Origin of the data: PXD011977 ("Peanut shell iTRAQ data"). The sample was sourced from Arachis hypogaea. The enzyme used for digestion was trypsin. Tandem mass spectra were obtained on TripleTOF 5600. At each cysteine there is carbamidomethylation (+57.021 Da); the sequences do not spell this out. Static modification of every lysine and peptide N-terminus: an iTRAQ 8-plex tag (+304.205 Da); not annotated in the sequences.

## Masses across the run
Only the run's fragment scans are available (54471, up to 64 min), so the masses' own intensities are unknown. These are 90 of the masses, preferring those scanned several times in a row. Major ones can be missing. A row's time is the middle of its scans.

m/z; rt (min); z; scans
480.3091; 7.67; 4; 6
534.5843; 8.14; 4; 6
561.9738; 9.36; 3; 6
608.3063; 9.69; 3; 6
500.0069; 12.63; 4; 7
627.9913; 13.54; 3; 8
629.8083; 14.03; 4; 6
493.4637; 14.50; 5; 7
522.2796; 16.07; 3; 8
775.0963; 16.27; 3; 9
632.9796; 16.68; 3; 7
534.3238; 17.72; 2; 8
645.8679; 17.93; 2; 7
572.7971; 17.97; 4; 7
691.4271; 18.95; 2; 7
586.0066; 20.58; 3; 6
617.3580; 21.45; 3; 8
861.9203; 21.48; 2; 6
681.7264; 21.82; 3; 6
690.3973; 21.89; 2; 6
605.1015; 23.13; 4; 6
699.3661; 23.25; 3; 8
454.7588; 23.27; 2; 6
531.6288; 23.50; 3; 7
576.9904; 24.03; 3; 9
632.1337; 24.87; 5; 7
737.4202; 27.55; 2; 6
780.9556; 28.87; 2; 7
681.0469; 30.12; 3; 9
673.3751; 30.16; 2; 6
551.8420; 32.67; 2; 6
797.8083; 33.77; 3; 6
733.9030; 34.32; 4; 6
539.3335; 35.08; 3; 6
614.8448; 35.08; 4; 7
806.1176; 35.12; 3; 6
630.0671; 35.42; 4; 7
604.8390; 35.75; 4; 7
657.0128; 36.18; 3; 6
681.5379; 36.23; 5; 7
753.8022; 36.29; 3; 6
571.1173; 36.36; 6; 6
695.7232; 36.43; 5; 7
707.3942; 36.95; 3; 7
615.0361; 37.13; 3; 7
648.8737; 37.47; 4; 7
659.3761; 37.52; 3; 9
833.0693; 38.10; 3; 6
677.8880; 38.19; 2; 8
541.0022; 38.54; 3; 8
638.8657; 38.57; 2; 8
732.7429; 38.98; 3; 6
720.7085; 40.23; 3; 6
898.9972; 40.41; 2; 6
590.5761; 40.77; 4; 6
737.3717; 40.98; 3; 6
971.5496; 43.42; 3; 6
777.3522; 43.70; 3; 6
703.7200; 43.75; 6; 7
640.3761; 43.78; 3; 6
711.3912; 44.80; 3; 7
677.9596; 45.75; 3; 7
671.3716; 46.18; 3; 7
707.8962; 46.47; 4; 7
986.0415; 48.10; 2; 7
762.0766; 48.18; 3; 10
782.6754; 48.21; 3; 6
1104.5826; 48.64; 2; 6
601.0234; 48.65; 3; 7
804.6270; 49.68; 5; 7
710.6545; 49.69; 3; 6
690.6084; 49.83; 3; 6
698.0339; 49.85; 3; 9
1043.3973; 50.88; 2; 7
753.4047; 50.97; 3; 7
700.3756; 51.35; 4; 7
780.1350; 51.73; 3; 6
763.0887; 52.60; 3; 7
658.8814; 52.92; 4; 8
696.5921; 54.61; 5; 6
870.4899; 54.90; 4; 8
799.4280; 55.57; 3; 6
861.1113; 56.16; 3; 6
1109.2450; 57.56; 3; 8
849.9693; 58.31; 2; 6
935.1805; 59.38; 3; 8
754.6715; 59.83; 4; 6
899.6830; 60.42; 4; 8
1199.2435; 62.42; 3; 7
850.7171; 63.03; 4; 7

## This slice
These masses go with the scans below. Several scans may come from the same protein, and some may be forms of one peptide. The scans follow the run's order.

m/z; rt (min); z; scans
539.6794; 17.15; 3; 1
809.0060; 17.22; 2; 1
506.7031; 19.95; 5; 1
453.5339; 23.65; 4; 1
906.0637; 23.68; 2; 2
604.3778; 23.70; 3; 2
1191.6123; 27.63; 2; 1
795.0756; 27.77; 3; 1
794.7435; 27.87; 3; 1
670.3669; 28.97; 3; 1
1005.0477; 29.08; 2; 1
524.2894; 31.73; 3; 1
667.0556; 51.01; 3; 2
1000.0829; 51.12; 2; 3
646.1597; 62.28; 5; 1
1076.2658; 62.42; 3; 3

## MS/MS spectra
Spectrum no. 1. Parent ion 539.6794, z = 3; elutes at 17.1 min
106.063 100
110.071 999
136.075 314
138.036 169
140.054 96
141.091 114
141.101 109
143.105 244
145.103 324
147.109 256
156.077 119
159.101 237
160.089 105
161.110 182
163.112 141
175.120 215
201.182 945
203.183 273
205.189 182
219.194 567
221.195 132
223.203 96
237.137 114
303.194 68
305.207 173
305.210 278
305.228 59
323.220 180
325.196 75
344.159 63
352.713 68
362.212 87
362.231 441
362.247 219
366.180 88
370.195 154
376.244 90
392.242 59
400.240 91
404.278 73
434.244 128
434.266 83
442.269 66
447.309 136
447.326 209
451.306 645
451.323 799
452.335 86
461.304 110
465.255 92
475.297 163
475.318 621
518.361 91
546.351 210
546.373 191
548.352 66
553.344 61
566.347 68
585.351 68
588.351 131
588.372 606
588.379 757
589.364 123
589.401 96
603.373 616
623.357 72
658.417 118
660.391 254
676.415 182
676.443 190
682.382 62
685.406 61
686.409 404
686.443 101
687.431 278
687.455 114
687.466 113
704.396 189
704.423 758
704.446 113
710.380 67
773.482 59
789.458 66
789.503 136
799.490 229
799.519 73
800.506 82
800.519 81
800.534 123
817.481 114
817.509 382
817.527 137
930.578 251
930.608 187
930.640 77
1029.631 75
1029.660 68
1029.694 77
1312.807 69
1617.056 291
Peak labels: 110.071 (imm(H)), 305.210 (whole tag), 362.231 (b1), 447.326 (a2), 451.323 (y1), 475.318 (b2), 518.361 (a3), 546.351 (b3), 588.379 (y2), 603.373 (b4), 686.409 (b5-H2O), 687.455 (y3), 704.423 (b5), 799.490 (b6-H2O), 800.534 (y4), 817.509 (b6), 930.578 (b7), 1029.660 (b8)
Putative IDs:
1. GLAGTILVHK	0.99
Protein: 3,4-dihydroxy-2-butanone kinase (Ahy_B05g075600, A0A444Z1I5)

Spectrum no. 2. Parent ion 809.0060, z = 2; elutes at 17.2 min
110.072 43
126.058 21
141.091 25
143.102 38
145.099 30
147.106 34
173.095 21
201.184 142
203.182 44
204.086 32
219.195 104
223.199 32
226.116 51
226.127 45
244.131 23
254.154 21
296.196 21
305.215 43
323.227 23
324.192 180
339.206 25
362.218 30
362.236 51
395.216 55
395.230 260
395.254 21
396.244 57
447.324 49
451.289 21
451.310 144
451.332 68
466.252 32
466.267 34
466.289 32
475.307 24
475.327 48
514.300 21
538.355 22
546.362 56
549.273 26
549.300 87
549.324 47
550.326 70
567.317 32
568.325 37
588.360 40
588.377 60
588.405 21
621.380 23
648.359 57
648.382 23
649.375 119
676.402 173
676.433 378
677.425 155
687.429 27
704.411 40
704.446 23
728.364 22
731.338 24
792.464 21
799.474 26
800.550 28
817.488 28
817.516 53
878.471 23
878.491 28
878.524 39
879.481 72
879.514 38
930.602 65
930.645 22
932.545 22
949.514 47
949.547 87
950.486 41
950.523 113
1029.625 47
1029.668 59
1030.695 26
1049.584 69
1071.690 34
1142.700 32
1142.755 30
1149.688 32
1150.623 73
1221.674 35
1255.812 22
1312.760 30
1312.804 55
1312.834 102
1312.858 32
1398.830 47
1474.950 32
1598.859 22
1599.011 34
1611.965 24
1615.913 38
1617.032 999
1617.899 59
The same neutral mass as scan 1, in a different charge state and at about the same time. The peaks in common include scan 1's b1, b2, b3, b5, b6, b8, y2 and y4.
Peak labels: 110.072 (imm(H)), 305.215 (whole tag), 362.236 (b1), 447.324 (a2), 451.310 (y1), 475.327 (b2), 546.362 (b3), 588.377 (y2), 676.433 (a5), 704.411 (b5), 800.550 (y4), 817.516 (b6), 930.602 (b7), 1029.668 (b8), 1071.690 (y7), 1142.700 (y8), 1255.812 (y9), 1617.032 (prec)
Putative IDs:
1. GLAGTILVHK	0.90
Protein: 3,4-dihydroxy-2-butanone kinase (Ahy_B05g075600, A0A444Z1I5)

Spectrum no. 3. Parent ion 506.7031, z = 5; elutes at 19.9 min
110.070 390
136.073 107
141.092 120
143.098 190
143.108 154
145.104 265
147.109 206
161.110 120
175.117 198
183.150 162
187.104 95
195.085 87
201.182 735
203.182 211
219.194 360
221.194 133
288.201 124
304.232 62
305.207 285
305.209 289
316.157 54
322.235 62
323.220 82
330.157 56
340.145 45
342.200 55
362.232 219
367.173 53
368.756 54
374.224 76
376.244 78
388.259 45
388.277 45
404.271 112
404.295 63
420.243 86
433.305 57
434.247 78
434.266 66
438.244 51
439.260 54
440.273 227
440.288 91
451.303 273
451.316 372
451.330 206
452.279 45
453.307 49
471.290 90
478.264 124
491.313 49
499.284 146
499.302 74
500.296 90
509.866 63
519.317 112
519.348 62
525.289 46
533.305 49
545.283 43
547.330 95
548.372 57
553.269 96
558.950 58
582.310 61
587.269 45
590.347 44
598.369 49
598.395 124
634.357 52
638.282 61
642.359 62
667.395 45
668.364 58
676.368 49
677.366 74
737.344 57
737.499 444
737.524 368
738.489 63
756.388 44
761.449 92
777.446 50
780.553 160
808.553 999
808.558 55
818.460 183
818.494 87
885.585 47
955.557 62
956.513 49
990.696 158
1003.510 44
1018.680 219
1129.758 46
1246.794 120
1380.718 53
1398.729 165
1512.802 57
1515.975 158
Peak labels: 110.070 (imm(H)), 136.073 (imm(Y)), 305.209 (whole tag), 342.200 (int LID), 367.173 (int TQH), 433.305 (y1-H2O), 451.316 (y1), 453.307 (b3^2), 478.264 (y5^2), 590.347 (b11^3), 598.395 (y2), 642.359 (y8^2), 737.524 (b1), 761.449 (y3), 780.553 (a2), 808.553 (b2), 818.460 (y4), 990.696 (a4), 1018.680 (b4), 1246.794 (b6), 1380.718 (y9-H2O), 1398.729 (y9)
Putative IDs:
1. KAPLIDVTQHGYFK	0.99
Protein: Large ribosomal subunit protein uL15/eL18 domain-containing protein (Ahy_B03g062820, A0A444ZVH7)

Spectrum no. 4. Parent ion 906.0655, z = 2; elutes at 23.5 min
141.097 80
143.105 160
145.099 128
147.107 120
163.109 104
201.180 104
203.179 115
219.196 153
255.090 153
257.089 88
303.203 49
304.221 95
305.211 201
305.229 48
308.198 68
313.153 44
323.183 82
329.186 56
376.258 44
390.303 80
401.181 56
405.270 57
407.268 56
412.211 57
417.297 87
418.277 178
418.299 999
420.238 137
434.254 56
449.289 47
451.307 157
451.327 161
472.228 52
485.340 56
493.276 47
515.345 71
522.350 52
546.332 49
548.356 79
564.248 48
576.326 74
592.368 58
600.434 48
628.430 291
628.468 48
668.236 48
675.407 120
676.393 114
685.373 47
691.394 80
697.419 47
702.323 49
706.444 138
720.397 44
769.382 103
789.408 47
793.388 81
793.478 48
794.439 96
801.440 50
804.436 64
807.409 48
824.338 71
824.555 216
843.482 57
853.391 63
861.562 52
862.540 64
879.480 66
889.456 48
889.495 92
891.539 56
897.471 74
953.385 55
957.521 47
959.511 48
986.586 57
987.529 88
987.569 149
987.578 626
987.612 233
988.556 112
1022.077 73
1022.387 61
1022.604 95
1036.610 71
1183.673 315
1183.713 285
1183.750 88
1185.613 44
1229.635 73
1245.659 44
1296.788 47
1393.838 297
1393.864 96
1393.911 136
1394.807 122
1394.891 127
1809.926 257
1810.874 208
Peak labels: 305.211 (whole tag), 308.198 (int PIP), 390.303 (a1), 407.268 (int PIPV), 418.299 (b1), 451.327 (y1), 515.345 (b2), 522.350 (y2), 592.368 (y3-NH3), 600.434 (a3), 628.430 (b3), 697.419 (y11^2), 706.444 (y4), 793.478 (y5), 824.555 (b5), 987.578 (y7), 1183.713 (y9), 1296.788 (y10), 1393.838 (y11)
Putative IDs:
1. IPIPVPPSPSAK	0.99
Protein: 3,4-dihydroxy-2-butanone kinase (Ahy_B05g075600, A0A444Z1I5)

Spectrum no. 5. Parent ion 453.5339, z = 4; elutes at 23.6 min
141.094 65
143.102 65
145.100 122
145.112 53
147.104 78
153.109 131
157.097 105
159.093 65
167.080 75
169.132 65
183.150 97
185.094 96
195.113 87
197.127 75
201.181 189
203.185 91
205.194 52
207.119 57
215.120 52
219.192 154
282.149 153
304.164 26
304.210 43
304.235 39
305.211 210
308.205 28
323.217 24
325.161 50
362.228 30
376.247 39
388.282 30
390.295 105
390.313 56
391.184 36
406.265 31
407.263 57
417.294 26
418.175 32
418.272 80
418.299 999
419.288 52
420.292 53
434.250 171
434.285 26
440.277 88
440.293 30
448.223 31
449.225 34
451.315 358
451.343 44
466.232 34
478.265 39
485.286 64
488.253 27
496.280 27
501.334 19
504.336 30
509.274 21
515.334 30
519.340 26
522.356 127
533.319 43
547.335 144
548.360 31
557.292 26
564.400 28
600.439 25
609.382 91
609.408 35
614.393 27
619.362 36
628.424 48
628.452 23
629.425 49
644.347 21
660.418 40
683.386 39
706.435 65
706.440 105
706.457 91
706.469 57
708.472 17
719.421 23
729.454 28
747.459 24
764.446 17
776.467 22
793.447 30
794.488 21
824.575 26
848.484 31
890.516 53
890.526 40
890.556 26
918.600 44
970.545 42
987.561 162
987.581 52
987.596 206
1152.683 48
The same neutral mass as scan 4, at another charge and at about the same time. The peaks in common include that scan's b1, b3, y1, y2, y4 and y7.
Peak labels: 305.211 (whole tag), 390.295 (a1), 407.263 (int PIPV), 418.299 (b1), 434.285 (y1-NH3), 451.315 (y1), 466.232 (int PPSPS), 478.265 (int PVPPS), 485.286 (y7-H2O^2), 522.356 (y2), 600.439 (a3), 609.382 (y3), 628.424 (b3), 706.440 (y4), 890.526 (y6), 970.545 (y7-NH3), 987.581 (y7)
Putative IDs:
1. IPIPVPPSPSAK	0.99
Protein: 3,4-dihydroxy-2-butanone kinase (Ahy_B05g075600, A0A444Z1I5)

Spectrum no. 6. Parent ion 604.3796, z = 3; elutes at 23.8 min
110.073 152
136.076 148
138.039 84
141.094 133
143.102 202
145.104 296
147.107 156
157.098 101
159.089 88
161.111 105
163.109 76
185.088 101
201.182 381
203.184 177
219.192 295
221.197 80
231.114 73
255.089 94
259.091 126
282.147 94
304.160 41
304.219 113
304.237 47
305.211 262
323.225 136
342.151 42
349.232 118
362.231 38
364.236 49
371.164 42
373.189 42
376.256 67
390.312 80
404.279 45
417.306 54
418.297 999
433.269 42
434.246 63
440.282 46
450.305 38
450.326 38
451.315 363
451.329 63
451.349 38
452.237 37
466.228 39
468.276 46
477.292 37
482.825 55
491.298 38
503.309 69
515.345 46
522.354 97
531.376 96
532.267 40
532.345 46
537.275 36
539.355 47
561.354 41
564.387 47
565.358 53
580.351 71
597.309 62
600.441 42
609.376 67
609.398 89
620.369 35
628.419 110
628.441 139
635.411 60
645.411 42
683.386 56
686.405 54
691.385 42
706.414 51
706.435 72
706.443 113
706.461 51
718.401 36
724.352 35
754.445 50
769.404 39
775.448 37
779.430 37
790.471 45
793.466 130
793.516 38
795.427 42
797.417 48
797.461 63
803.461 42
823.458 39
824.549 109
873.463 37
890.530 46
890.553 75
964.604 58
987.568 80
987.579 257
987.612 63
The same neutral mass as scan 4, at another charge and at about the same time. Shared peaks include that scan's b2, b3, b5, y1, y2, y4, y5 and y7.
Peak labels: 282.147 (int PPS), 305.211 (whole tag), 418.297 (b1), 451.315 (y1), 466.228 (int PPSPS), 515.345 (b2), 522.354 (y2), 600.441 (a3), 609.398 (y3), 628.441 (b3), 706.443 (y4), 775.448 (y5-H2O), 793.466 (y5), 824.549 (b5), 890.530 (y6), 987.579 (y7)
Putative IDs:
1. IPIPVPPSPSAK	0.99
Protein: 3,4-dihydroxy-2-butanone kinase (Ahy_B05g075600, A0A444Z1I5)

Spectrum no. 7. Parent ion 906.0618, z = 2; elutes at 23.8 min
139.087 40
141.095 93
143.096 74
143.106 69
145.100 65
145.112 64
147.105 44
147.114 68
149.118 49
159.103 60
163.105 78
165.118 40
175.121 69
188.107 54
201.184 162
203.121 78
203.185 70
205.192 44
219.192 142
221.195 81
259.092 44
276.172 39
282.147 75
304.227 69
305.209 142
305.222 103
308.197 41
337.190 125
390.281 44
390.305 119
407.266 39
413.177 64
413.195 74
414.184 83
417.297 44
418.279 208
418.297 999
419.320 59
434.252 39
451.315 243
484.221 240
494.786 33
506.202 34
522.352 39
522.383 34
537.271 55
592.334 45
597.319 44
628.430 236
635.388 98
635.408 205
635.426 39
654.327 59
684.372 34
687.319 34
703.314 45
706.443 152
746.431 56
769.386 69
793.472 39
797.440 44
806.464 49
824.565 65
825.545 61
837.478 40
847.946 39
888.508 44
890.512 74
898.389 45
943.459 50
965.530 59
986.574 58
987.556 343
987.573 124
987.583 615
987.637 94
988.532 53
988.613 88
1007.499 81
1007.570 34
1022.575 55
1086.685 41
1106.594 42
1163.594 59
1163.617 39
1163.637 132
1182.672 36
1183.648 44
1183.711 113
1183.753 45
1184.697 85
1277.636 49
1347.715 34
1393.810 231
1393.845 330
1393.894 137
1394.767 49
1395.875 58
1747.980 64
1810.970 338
Same neutral mass as scan 5, at another charge and at about the same time. The peaks in common include scan 5's b1, b3, y1, y2, y4, y6 and y7.
Peak labels: 282.147 (int PPS), 308.197 (int PIP), 390.305 (a1), 407.266 (int PIPV), 418.297 (b1), 451.315 (y1), 522.352 (y2), 628.430 (b3), 706.443 (y4), 793.472 (y5), 824.565 (b5), 890.512 (y6), 987.573 (y7), 1183.711 (y9), 1393.845 (y11)
Putative IDs:
1. IPIPVPPSPSAK	0.99
Protein: 3,4-dihydroxy-2-butanone kinase (Ahy_B05g075600, A0A444Z1I5)

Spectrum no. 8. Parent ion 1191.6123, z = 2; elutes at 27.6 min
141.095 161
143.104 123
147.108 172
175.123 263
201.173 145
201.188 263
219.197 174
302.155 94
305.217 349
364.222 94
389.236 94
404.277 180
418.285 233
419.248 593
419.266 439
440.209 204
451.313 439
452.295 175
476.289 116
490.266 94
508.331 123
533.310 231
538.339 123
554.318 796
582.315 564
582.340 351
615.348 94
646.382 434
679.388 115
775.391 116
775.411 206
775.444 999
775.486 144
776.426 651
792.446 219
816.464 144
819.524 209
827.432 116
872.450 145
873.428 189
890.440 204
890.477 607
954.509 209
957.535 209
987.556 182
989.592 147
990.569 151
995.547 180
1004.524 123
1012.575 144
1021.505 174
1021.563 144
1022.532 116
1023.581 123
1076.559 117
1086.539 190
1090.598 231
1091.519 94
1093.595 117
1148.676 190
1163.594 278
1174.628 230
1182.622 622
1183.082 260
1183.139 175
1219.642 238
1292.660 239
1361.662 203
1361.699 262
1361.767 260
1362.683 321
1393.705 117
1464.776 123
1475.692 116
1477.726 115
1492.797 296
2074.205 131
Peak labels: 419.248 (b1), 476.289 (y4), 533.310 (y5), 554.318 (a2), 582.315 (b2), 646.382 (y6), 775.444 (y7), 792.446 (b4), 872.450 (y8-H2O), 873.428 (y8-NH3), 890.440 (y8), 1163.594 (b8), 1182.622 (prec-H2O^2), 1183.082 (prec-NH3^2), 1292.660 (b9), 1361.699 (y13), 1393.705 (b10)
Putative IDs:
1. NYPLNDAAETVN[Deamidated]EIGSTIR	0.85
Protein: 3,4-dihydroxy-2-butanone kinase (Ahy_B05g075600, A0A444Z1I5)

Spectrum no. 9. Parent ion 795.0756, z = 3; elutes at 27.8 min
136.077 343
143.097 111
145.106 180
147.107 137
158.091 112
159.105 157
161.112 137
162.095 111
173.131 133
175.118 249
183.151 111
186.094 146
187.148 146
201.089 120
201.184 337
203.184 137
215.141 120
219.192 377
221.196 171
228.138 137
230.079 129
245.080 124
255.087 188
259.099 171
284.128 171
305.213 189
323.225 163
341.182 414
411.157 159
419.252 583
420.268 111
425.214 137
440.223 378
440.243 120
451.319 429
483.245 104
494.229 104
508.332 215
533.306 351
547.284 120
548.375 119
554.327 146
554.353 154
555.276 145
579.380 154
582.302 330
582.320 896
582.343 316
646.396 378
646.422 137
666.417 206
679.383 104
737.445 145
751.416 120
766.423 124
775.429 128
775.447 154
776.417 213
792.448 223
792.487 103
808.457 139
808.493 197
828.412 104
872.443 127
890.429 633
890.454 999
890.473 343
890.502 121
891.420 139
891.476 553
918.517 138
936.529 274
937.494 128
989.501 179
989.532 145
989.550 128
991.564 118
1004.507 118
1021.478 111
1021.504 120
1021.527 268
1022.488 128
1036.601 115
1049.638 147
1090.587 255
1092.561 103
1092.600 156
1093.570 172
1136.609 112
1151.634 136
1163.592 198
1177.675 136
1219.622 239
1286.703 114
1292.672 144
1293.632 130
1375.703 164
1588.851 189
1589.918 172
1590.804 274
Peak labels: 136.077 (imm(Y)), 158.091 (y1-NH3), 175.118 (y1), 305.213 (whole tag), 419.252 (b1), 533.306 (y5), 554.327 (a2), 582.320 (b2), 646.396 (y6), 679.383 (b3), 775.429 (y7), 792.448 (b4), 872.443 (y8-H2O), 890.454 (y8), 989.532 (y9), 1004.507 (b6-NH3), 1021.527 (b6), 1090.587 (y10), 1092.561 (b7), 1093.570 (b7 M+1), 1163.592 (b8), 1219.622 (y11), 1375.703 (b10-H2O)
Putative IDs:
1. NYPLNDAAETVN[Deamidated]EIGSTIR via the M+1 peak	0.90
Protein: 3,4-dihydroxy-2-butanone kinase (Ahy_B05g075600, A0A444Z1I5)

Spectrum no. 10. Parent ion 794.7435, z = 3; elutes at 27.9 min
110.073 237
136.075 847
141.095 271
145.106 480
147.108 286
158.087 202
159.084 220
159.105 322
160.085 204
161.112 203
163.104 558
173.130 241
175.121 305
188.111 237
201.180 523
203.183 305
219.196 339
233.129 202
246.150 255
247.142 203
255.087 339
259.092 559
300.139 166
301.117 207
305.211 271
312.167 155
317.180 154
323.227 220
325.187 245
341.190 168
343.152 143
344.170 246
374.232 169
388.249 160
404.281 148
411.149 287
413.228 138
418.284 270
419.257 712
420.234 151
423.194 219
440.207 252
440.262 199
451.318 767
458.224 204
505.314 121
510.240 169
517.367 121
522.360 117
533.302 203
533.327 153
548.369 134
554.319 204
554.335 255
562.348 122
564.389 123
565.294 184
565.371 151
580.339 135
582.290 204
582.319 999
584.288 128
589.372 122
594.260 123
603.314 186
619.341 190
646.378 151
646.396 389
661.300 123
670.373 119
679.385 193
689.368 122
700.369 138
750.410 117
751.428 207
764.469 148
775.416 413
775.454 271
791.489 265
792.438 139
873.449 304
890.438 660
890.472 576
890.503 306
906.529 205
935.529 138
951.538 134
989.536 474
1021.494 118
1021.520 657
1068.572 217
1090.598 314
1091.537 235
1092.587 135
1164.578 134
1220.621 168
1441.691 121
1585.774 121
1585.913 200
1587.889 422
The same neutral mass as scan 8, in a different charge state and at about the same time. Recurring here: scan 8's b1, b2, y5 and y6.
Peak labels: 136.075 (imm(Y)), 175.121 (y1), 301.117 (int NDA), 325.187 (int PLN), 419.257 (b1), 533.302 (y5), 554.319 (a2), 565.294 (b2-NH3), 582.290 (int PLNDAA), 582.319 (b2), 646.396 (y6), 679.385 (b3), 775.416 (y7), 873.449 (y8-NH3), 890.472 (y8), 989.536 (y9), 1021.520 (b6), 1090.598 (y10), 1092.587 (b7)
Putative IDs:
1. NYPLNDAAETVN[Deamidated]EIGSTIR	0.90
Protein: 3,4-dihydroxy-2-butanone kinase (Ahy_B05g075600, A0A444Z1I5)

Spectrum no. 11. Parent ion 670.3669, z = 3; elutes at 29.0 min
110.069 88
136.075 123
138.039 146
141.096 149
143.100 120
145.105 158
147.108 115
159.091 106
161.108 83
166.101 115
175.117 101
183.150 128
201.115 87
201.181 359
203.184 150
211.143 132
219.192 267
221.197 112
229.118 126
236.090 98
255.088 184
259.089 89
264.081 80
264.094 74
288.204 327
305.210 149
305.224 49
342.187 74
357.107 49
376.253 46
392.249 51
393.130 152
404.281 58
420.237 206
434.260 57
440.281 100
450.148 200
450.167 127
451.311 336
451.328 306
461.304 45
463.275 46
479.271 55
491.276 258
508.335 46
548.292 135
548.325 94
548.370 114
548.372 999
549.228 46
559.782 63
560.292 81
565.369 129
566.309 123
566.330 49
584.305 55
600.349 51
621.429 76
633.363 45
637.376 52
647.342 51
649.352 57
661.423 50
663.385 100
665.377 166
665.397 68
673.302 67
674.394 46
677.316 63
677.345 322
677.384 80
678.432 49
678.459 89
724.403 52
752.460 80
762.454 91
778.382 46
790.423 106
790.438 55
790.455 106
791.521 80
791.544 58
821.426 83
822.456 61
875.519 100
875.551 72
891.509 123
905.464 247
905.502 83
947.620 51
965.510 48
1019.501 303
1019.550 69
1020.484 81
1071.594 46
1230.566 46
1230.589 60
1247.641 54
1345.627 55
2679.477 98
Peak labels: 159.091 (imm(W)), 305.210 (whole tag), 392.249 (a1), 420.237 (b1), 451.311 (y1), 463.275 (a2), 491.276 (b2), 548.372 (y2), 649.352 (a3), 663.385 (y3), 677.345 (b3), 762.454 (y4), 790.438 (b4), 891.509 (y5), 905.464 (b5), 1019.501 (b6), 1230.589 (b8-NH3), 1247.641 (b8)
Putative IDs:
1. DAWLDNVEVDPK	0.99
Protein: OCRE domain-containing protein (Ahy_B10g101263, A0A444WZ41)

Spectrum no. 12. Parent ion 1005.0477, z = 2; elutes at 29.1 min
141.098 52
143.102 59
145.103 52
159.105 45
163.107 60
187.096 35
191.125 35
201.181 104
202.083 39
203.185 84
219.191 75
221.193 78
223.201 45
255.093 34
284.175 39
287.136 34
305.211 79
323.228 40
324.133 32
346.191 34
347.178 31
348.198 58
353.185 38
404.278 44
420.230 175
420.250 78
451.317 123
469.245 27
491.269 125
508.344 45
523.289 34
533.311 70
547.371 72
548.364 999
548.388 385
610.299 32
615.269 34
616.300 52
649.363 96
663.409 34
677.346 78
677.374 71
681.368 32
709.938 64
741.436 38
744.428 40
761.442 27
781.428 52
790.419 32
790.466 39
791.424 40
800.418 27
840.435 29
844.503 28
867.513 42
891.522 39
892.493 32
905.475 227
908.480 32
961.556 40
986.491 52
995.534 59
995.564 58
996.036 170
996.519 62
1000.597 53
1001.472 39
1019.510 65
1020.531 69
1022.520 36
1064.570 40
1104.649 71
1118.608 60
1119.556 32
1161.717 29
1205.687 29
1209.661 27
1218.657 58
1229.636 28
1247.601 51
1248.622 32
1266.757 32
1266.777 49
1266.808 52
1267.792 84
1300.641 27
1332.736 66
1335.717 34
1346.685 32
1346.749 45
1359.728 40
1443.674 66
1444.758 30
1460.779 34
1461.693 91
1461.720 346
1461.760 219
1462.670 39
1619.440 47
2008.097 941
The same neutral mass as scan 11, in a different charge state and at about the same time. Shared peaks include scan 11's b2, b3, b5, b6, y1, y2 and y5.
Peak labels: 305.211 (whole tag), 451.317 (y1), 491.269 (b2), 548.364 (y2), 649.363 (a3), 663.409 (y3), 677.346 (b3), 891.522 (y5), 905.475 (b5), 996.036 (prec-H2O^2), 996.519 (prec-NH3^2), 1019.510 (b6), 1247.601 (b8), 1332.736 (y9), 1346.685 (b9), 1461.720 (b10)
Putative IDs:
1. DAWLDNVEVDPK	0.99
Protein: OCRE domain-containing protein (Ahy_B10g101263, A0A444WZ41)

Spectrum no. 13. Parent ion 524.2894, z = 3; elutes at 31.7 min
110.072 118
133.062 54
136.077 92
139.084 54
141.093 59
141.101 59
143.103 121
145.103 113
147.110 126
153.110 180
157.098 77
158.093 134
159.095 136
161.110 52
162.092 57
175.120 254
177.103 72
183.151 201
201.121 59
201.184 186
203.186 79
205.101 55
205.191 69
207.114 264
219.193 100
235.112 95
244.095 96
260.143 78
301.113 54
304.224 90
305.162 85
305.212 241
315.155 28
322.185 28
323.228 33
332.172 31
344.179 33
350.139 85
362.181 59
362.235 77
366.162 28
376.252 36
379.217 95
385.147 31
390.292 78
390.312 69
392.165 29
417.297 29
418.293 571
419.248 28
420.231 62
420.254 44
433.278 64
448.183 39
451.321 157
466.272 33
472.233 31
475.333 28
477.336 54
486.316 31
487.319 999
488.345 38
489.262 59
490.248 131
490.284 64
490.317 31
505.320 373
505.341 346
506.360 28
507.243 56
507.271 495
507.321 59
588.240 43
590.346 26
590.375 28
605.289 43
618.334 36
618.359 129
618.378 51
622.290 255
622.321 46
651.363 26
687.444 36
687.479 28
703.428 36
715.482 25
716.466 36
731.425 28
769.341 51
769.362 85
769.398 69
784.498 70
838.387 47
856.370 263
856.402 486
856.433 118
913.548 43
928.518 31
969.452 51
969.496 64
Peak labels: 158.093 (y1-NH3), 175.120 (y1), 244.095 (int DQ), 301.113 (int DQG), 305.162 (y2-NH3), 305.212 (whole tag), 322.185 (y2), 362.181 (y3-NH3), 418.293 (b1), 448.183 (int FDQG), 477.336 (a2), 487.319 (b2-H2O), 490.248 (y4-NH3), 505.320 (b2), 507.271 (y4), 622.290 (y5), 769.362 (y6), 784.498 (b5-H2O), 838.387 (y7-H2O), 856.402 (y7), 969.496 (y8)
Putative IDs:
1. ISPISFDQGFR	0.99
Protein: Xyloglucan endotransglucosylase/hydrolase (Ahy_B03g068578, A0A445AA56)

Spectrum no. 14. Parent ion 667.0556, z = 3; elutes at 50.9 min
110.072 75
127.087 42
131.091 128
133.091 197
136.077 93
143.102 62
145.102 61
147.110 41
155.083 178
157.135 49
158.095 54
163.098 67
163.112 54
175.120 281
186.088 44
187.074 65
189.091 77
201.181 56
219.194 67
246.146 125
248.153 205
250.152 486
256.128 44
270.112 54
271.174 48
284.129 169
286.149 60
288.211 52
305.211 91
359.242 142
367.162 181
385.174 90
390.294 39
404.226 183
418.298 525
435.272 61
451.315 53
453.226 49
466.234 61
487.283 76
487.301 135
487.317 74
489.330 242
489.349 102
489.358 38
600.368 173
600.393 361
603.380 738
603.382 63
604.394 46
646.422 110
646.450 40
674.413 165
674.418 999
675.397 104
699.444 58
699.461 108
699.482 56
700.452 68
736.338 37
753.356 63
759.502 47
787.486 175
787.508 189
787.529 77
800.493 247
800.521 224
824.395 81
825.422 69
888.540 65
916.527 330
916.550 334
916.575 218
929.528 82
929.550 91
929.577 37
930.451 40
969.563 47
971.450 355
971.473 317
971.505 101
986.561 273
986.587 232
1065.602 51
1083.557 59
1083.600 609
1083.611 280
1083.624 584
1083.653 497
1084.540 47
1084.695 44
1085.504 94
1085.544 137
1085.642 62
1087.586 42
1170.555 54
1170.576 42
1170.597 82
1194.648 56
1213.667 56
Peak labels: 158.095 (y1-NH3), 175.120 (y1), 271.174 (y2-NH3), 359.242 (y3), 385.174 (int PGET), 390.294 (a1), 418.298 (b1), 487.301 (y4), 489.330 (b2), 600.393 (y5), 603.380 (b3), 646.422 (a4), 674.413 (b4), 699.444 (y6), 759.502 (a5), 787.508 (b5), 800.493 (y7), 916.550 (b6), 929.550 (y8), 986.561 (y9), 1065.602 (y10-H2O), 1083.611 (y10), 1194.648 (y11-H2O)
Putative IDs:
1. IANALEPGETVLQALR	0.99
Protein: OCRE domain-containing protein (Ahy_B10g101263, A0A444WZ41)

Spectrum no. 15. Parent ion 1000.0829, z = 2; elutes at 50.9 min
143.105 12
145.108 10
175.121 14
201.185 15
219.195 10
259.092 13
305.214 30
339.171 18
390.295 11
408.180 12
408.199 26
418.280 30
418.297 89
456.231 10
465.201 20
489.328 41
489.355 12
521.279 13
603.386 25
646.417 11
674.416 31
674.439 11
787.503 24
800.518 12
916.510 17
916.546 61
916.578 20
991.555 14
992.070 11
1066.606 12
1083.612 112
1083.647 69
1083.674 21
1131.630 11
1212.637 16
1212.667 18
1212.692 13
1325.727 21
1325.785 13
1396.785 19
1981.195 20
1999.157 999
Same neutral mass as scan 14, at another charge and at about the same time. Shared peaks include that scan's b1, b2, b3, b4, b5, b6, y1 and y10.
Peak labels: 175.121 (y1), 305.214 (whole tag), 390.295 (a1), 418.297 (b1), 489.328 (b2), 603.386 (b3), 646.417 (a4), 674.416 (b4), 787.503 (b5), 916.546 (b6), 991.555 (prec-NH3^2), 1066.606 (y10-NH3), 1083.612 (y10), 1212.667 (y11), 1325.727 (y12), 1396.785 (y13), 1999.157 (prec)
Putative IDs:
1. IANALEPGETVLQALR	0.90
Protein: OCRE domain-containing protein (Ahy_B10g101263, A0A444WZ41)

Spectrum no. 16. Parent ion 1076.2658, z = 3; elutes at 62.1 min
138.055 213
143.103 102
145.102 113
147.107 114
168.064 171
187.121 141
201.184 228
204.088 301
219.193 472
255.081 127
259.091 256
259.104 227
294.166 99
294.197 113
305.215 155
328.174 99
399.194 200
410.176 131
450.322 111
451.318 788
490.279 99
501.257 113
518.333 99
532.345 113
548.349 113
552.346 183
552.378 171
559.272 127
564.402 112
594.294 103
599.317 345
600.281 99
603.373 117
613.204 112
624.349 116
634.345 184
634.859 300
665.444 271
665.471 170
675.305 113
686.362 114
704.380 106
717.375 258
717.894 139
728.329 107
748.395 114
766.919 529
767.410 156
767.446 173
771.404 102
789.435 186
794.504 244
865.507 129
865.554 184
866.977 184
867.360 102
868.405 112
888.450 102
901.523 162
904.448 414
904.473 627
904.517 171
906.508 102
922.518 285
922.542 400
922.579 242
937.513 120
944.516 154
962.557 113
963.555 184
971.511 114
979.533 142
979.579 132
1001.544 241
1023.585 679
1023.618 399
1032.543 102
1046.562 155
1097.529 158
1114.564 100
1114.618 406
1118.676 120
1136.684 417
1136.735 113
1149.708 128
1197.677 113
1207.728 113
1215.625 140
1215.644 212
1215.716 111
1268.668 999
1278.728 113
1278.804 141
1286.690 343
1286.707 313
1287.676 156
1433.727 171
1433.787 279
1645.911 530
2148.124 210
Peak labels: 305.215 (whole tag), 451.318 (y1), 532.345 (b2), 603.373 (b3), 665.444 (y3), 789.435 (b5), 794.504 (y4), 904.473 (b6), 922.542 (y6), 1023.585 (y7), 1114.618 (b8), 1118.676 (y8-H2O), 1136.684 (y8), 1207.728 (y9), 1215.644 (b9), 1268.668 (b10-H2O), 1286.690 (b10), 1645.911 (b13)
Putative IDs:
1. LNAGEDPITAFVLSSEAALTGAELTK	0.98
Protein: 3,4-dihydroxy-2-butanone kinase (Ahy_B05g075600, A0A444Z1I5)

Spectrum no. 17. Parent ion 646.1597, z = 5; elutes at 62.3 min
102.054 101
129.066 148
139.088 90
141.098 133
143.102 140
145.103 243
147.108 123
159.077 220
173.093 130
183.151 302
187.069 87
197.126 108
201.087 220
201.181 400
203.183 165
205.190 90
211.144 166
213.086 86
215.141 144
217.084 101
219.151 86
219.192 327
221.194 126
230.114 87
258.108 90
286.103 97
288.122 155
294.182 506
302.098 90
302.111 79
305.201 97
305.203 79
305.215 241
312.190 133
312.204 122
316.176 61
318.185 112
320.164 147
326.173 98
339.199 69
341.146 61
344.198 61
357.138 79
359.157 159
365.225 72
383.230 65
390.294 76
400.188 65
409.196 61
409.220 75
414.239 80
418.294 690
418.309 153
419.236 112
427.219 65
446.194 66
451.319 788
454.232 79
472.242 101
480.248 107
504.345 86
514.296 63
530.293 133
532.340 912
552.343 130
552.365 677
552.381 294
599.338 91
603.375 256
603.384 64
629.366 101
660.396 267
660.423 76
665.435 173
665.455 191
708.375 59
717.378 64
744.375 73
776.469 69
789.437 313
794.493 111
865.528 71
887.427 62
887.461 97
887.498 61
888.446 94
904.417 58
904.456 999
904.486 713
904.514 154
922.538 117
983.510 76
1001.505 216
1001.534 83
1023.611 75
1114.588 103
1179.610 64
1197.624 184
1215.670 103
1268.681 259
The same neutral mass as scan 16, in a different charge state and at about the same time. Shared peaks include scan 16's b3, b5, b6, b9, y1, y3, y4 and y6.
Peak labels: 102.054 (imm(E)), 230.114 (int TGA), 258.108 (int AGE), 294.182 (int PIT-H2O), 302.098 (int GED), 305.215 (whole tag), 312.190 (int PIT), 326.173 (int DPI), 359.157 (int SEAA), 383.230 (int PITA), 390.294 (a1), 418.294 (b1), 427.219 (int DPIT), 451.319 (y1), 504.345 (a2), 530.293 (int PITAF), 532.340 (b2), 552.365 (y2), 603.375 (b3), 629.366 (int PITAFV), 660.396 (b4), 665.455 (y3), 776.469 (y4-H2O), 789.437 (b5), 794.493 (y4), 865.528 (y5), 887.427 (b6-NH3), 904.456 (b6), 922.538 (y6), 983.510 (b7-H2O), 1001.534 (b7), 1023.611 (y7), 1114.588 (b8), 1197.624 (b9-H2O), 1215.670 (b9), 1268.681 (b10-H2O)
Putative IDs:
1. LNAGEDPITAFVLSSEAALTGAELTK	0.99
Protein: 3,4-dihydroxy-2-butanone kinase (Ahy_B05g075600, A0A444Z1I5)

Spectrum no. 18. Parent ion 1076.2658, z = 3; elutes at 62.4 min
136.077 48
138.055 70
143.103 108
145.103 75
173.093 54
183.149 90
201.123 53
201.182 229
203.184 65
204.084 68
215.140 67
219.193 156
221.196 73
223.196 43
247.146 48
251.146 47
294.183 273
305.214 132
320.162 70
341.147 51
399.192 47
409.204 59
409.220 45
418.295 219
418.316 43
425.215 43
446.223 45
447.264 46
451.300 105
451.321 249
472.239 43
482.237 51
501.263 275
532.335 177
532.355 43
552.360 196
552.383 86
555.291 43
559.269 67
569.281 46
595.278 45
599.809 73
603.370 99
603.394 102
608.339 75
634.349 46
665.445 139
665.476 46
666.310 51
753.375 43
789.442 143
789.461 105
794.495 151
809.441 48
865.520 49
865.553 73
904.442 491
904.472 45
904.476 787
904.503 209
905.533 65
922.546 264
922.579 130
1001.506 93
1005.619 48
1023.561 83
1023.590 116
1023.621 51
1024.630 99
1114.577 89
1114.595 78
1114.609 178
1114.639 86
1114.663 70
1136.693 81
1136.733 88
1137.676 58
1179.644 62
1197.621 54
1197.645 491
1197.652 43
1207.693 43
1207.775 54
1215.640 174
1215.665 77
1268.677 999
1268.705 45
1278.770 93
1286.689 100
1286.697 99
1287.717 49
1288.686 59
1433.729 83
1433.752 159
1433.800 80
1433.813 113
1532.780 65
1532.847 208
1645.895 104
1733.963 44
Same precursor as scan 16 and at about the same time. The peaks in common include scan 16's b10, b13, y1, y3, y4, y6, y7 and y8.
Peak labels: 418.295 (b1), 451.321 (y1), 532.335 (b2), 552.360 (y2), 603.370 (b3), 665.445 (y3), 789.442 (b5), 794.495 (y4), 865.520 (y5), 904.472 (b6), 905.533 (y6-NH3), 922.546 (y6), 1001.506 (b7), 1023.590 (y7), 1114.609 (b8), 1136.693 (y8), 1197.645 (b9-H2O), 1207.693 (y9), 1215.640 (b9), 1268.677 (b10-H2O), 1278.770 (y10), 1286.689 (b10), 1433.752 (b11), 1532.847 (b12), 1645.895 (b13)
Putative IDs:
1. LNAGEDPITAFVLSSEAALTGAELTK	0.99
Protein: 3,4-dihydroxy-2-butanone kinase (Ahy_B05g075600, A0A444Z1I5)

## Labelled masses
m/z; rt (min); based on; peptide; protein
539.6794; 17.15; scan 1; GLAGTILVHK; 3,4-dihydroxy-2-butanone kinase (A0A444Z1I5)
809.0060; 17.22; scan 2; GLAGTILVHK; 3,4-dihydroxy-2-butanone kinase (A0A444Z1I5)
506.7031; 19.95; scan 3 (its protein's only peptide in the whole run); KAPLIDVTQHGYFK; Large ribosomal subunit protein uL15/eL18 domain-containing protein (A0A444ZVH7) (rests on one peptide)
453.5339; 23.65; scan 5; IPIPVPPSPSAK; 3,4-dihydroxy-2-butanone kinase (A0A444Z1I5)
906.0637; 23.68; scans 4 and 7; IPIPVPPSPSAK; 3,4-dihydroxy-2-butanone kinase (A0A444Z1I5)
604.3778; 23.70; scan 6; IPIPVPPSPSAK; 3,4-dihydroxy-2-butanone kinase (A0A444Z1I5)
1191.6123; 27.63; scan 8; NYPLNDAAETVN[Deamidated]EIGSTIR; 3,4-dihydroxy-2-butanone kinase (A0A444Z1I5)
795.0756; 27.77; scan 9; NYPLNDAAETVN[Deamidated]EIGSTIR via the M+1 peak; 3,4-dihydroxy-2-butanone kinase (A0A444Z1I5)
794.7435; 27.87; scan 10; NYPLNDAAETVN[Deamidated]EIGSTIR; 3,4-dihydroxy-2-butanone kinase (A0A444Z1I5)
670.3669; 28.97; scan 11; DAWLDNVEVDPK; OCRE domain-containing protein (A0A444WZ41)
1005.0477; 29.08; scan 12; DAWLDNVEVDPK; OCRE domain-containing protein (A0A444WZ41)
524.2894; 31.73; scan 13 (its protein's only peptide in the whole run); ISPISFDQGFR; Xyloglucan endotransglucosylase/hydrolase (A0A445AA56) (rests on one peptide)
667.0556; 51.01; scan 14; IANALEPGETVLQALR; OCRE domain-containing protein (A0A444WZ41)
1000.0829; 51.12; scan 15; IANALEPGETVLQALR; OCRE domain-containing protein (A0A444WZ41)
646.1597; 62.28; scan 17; LNAGEDPITAFVLSSEAALTGAELTK; 3,4-dihydroxy-2-butanone kinase (A0A444Z1I5)
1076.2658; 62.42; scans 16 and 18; LNAGEDPITAFVLSSEAALTGAELTK; 3,4-dihydroxy-2-butanone kinase (A0A444Z1I5)

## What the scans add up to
- Scans 1, 2, 4, 5, 6, 7, 8, 9, 10, 16, 17 and 18: 4 peptides of 3,4-dihydroxy-2-butanone kinase (Ahy_B05g075600, A0A444Z1I5). These scans cover residues 158-167, 354-365, 430-448 and 522-547 of its 592 residues.
- Scans 11, 12, 14 and 15: 2 peptides of OCRE domain-containing protein (Ahy_B10g101263, A0A444WZ41). These scans cover residues 143-154 and 184-199 of its 411 residues.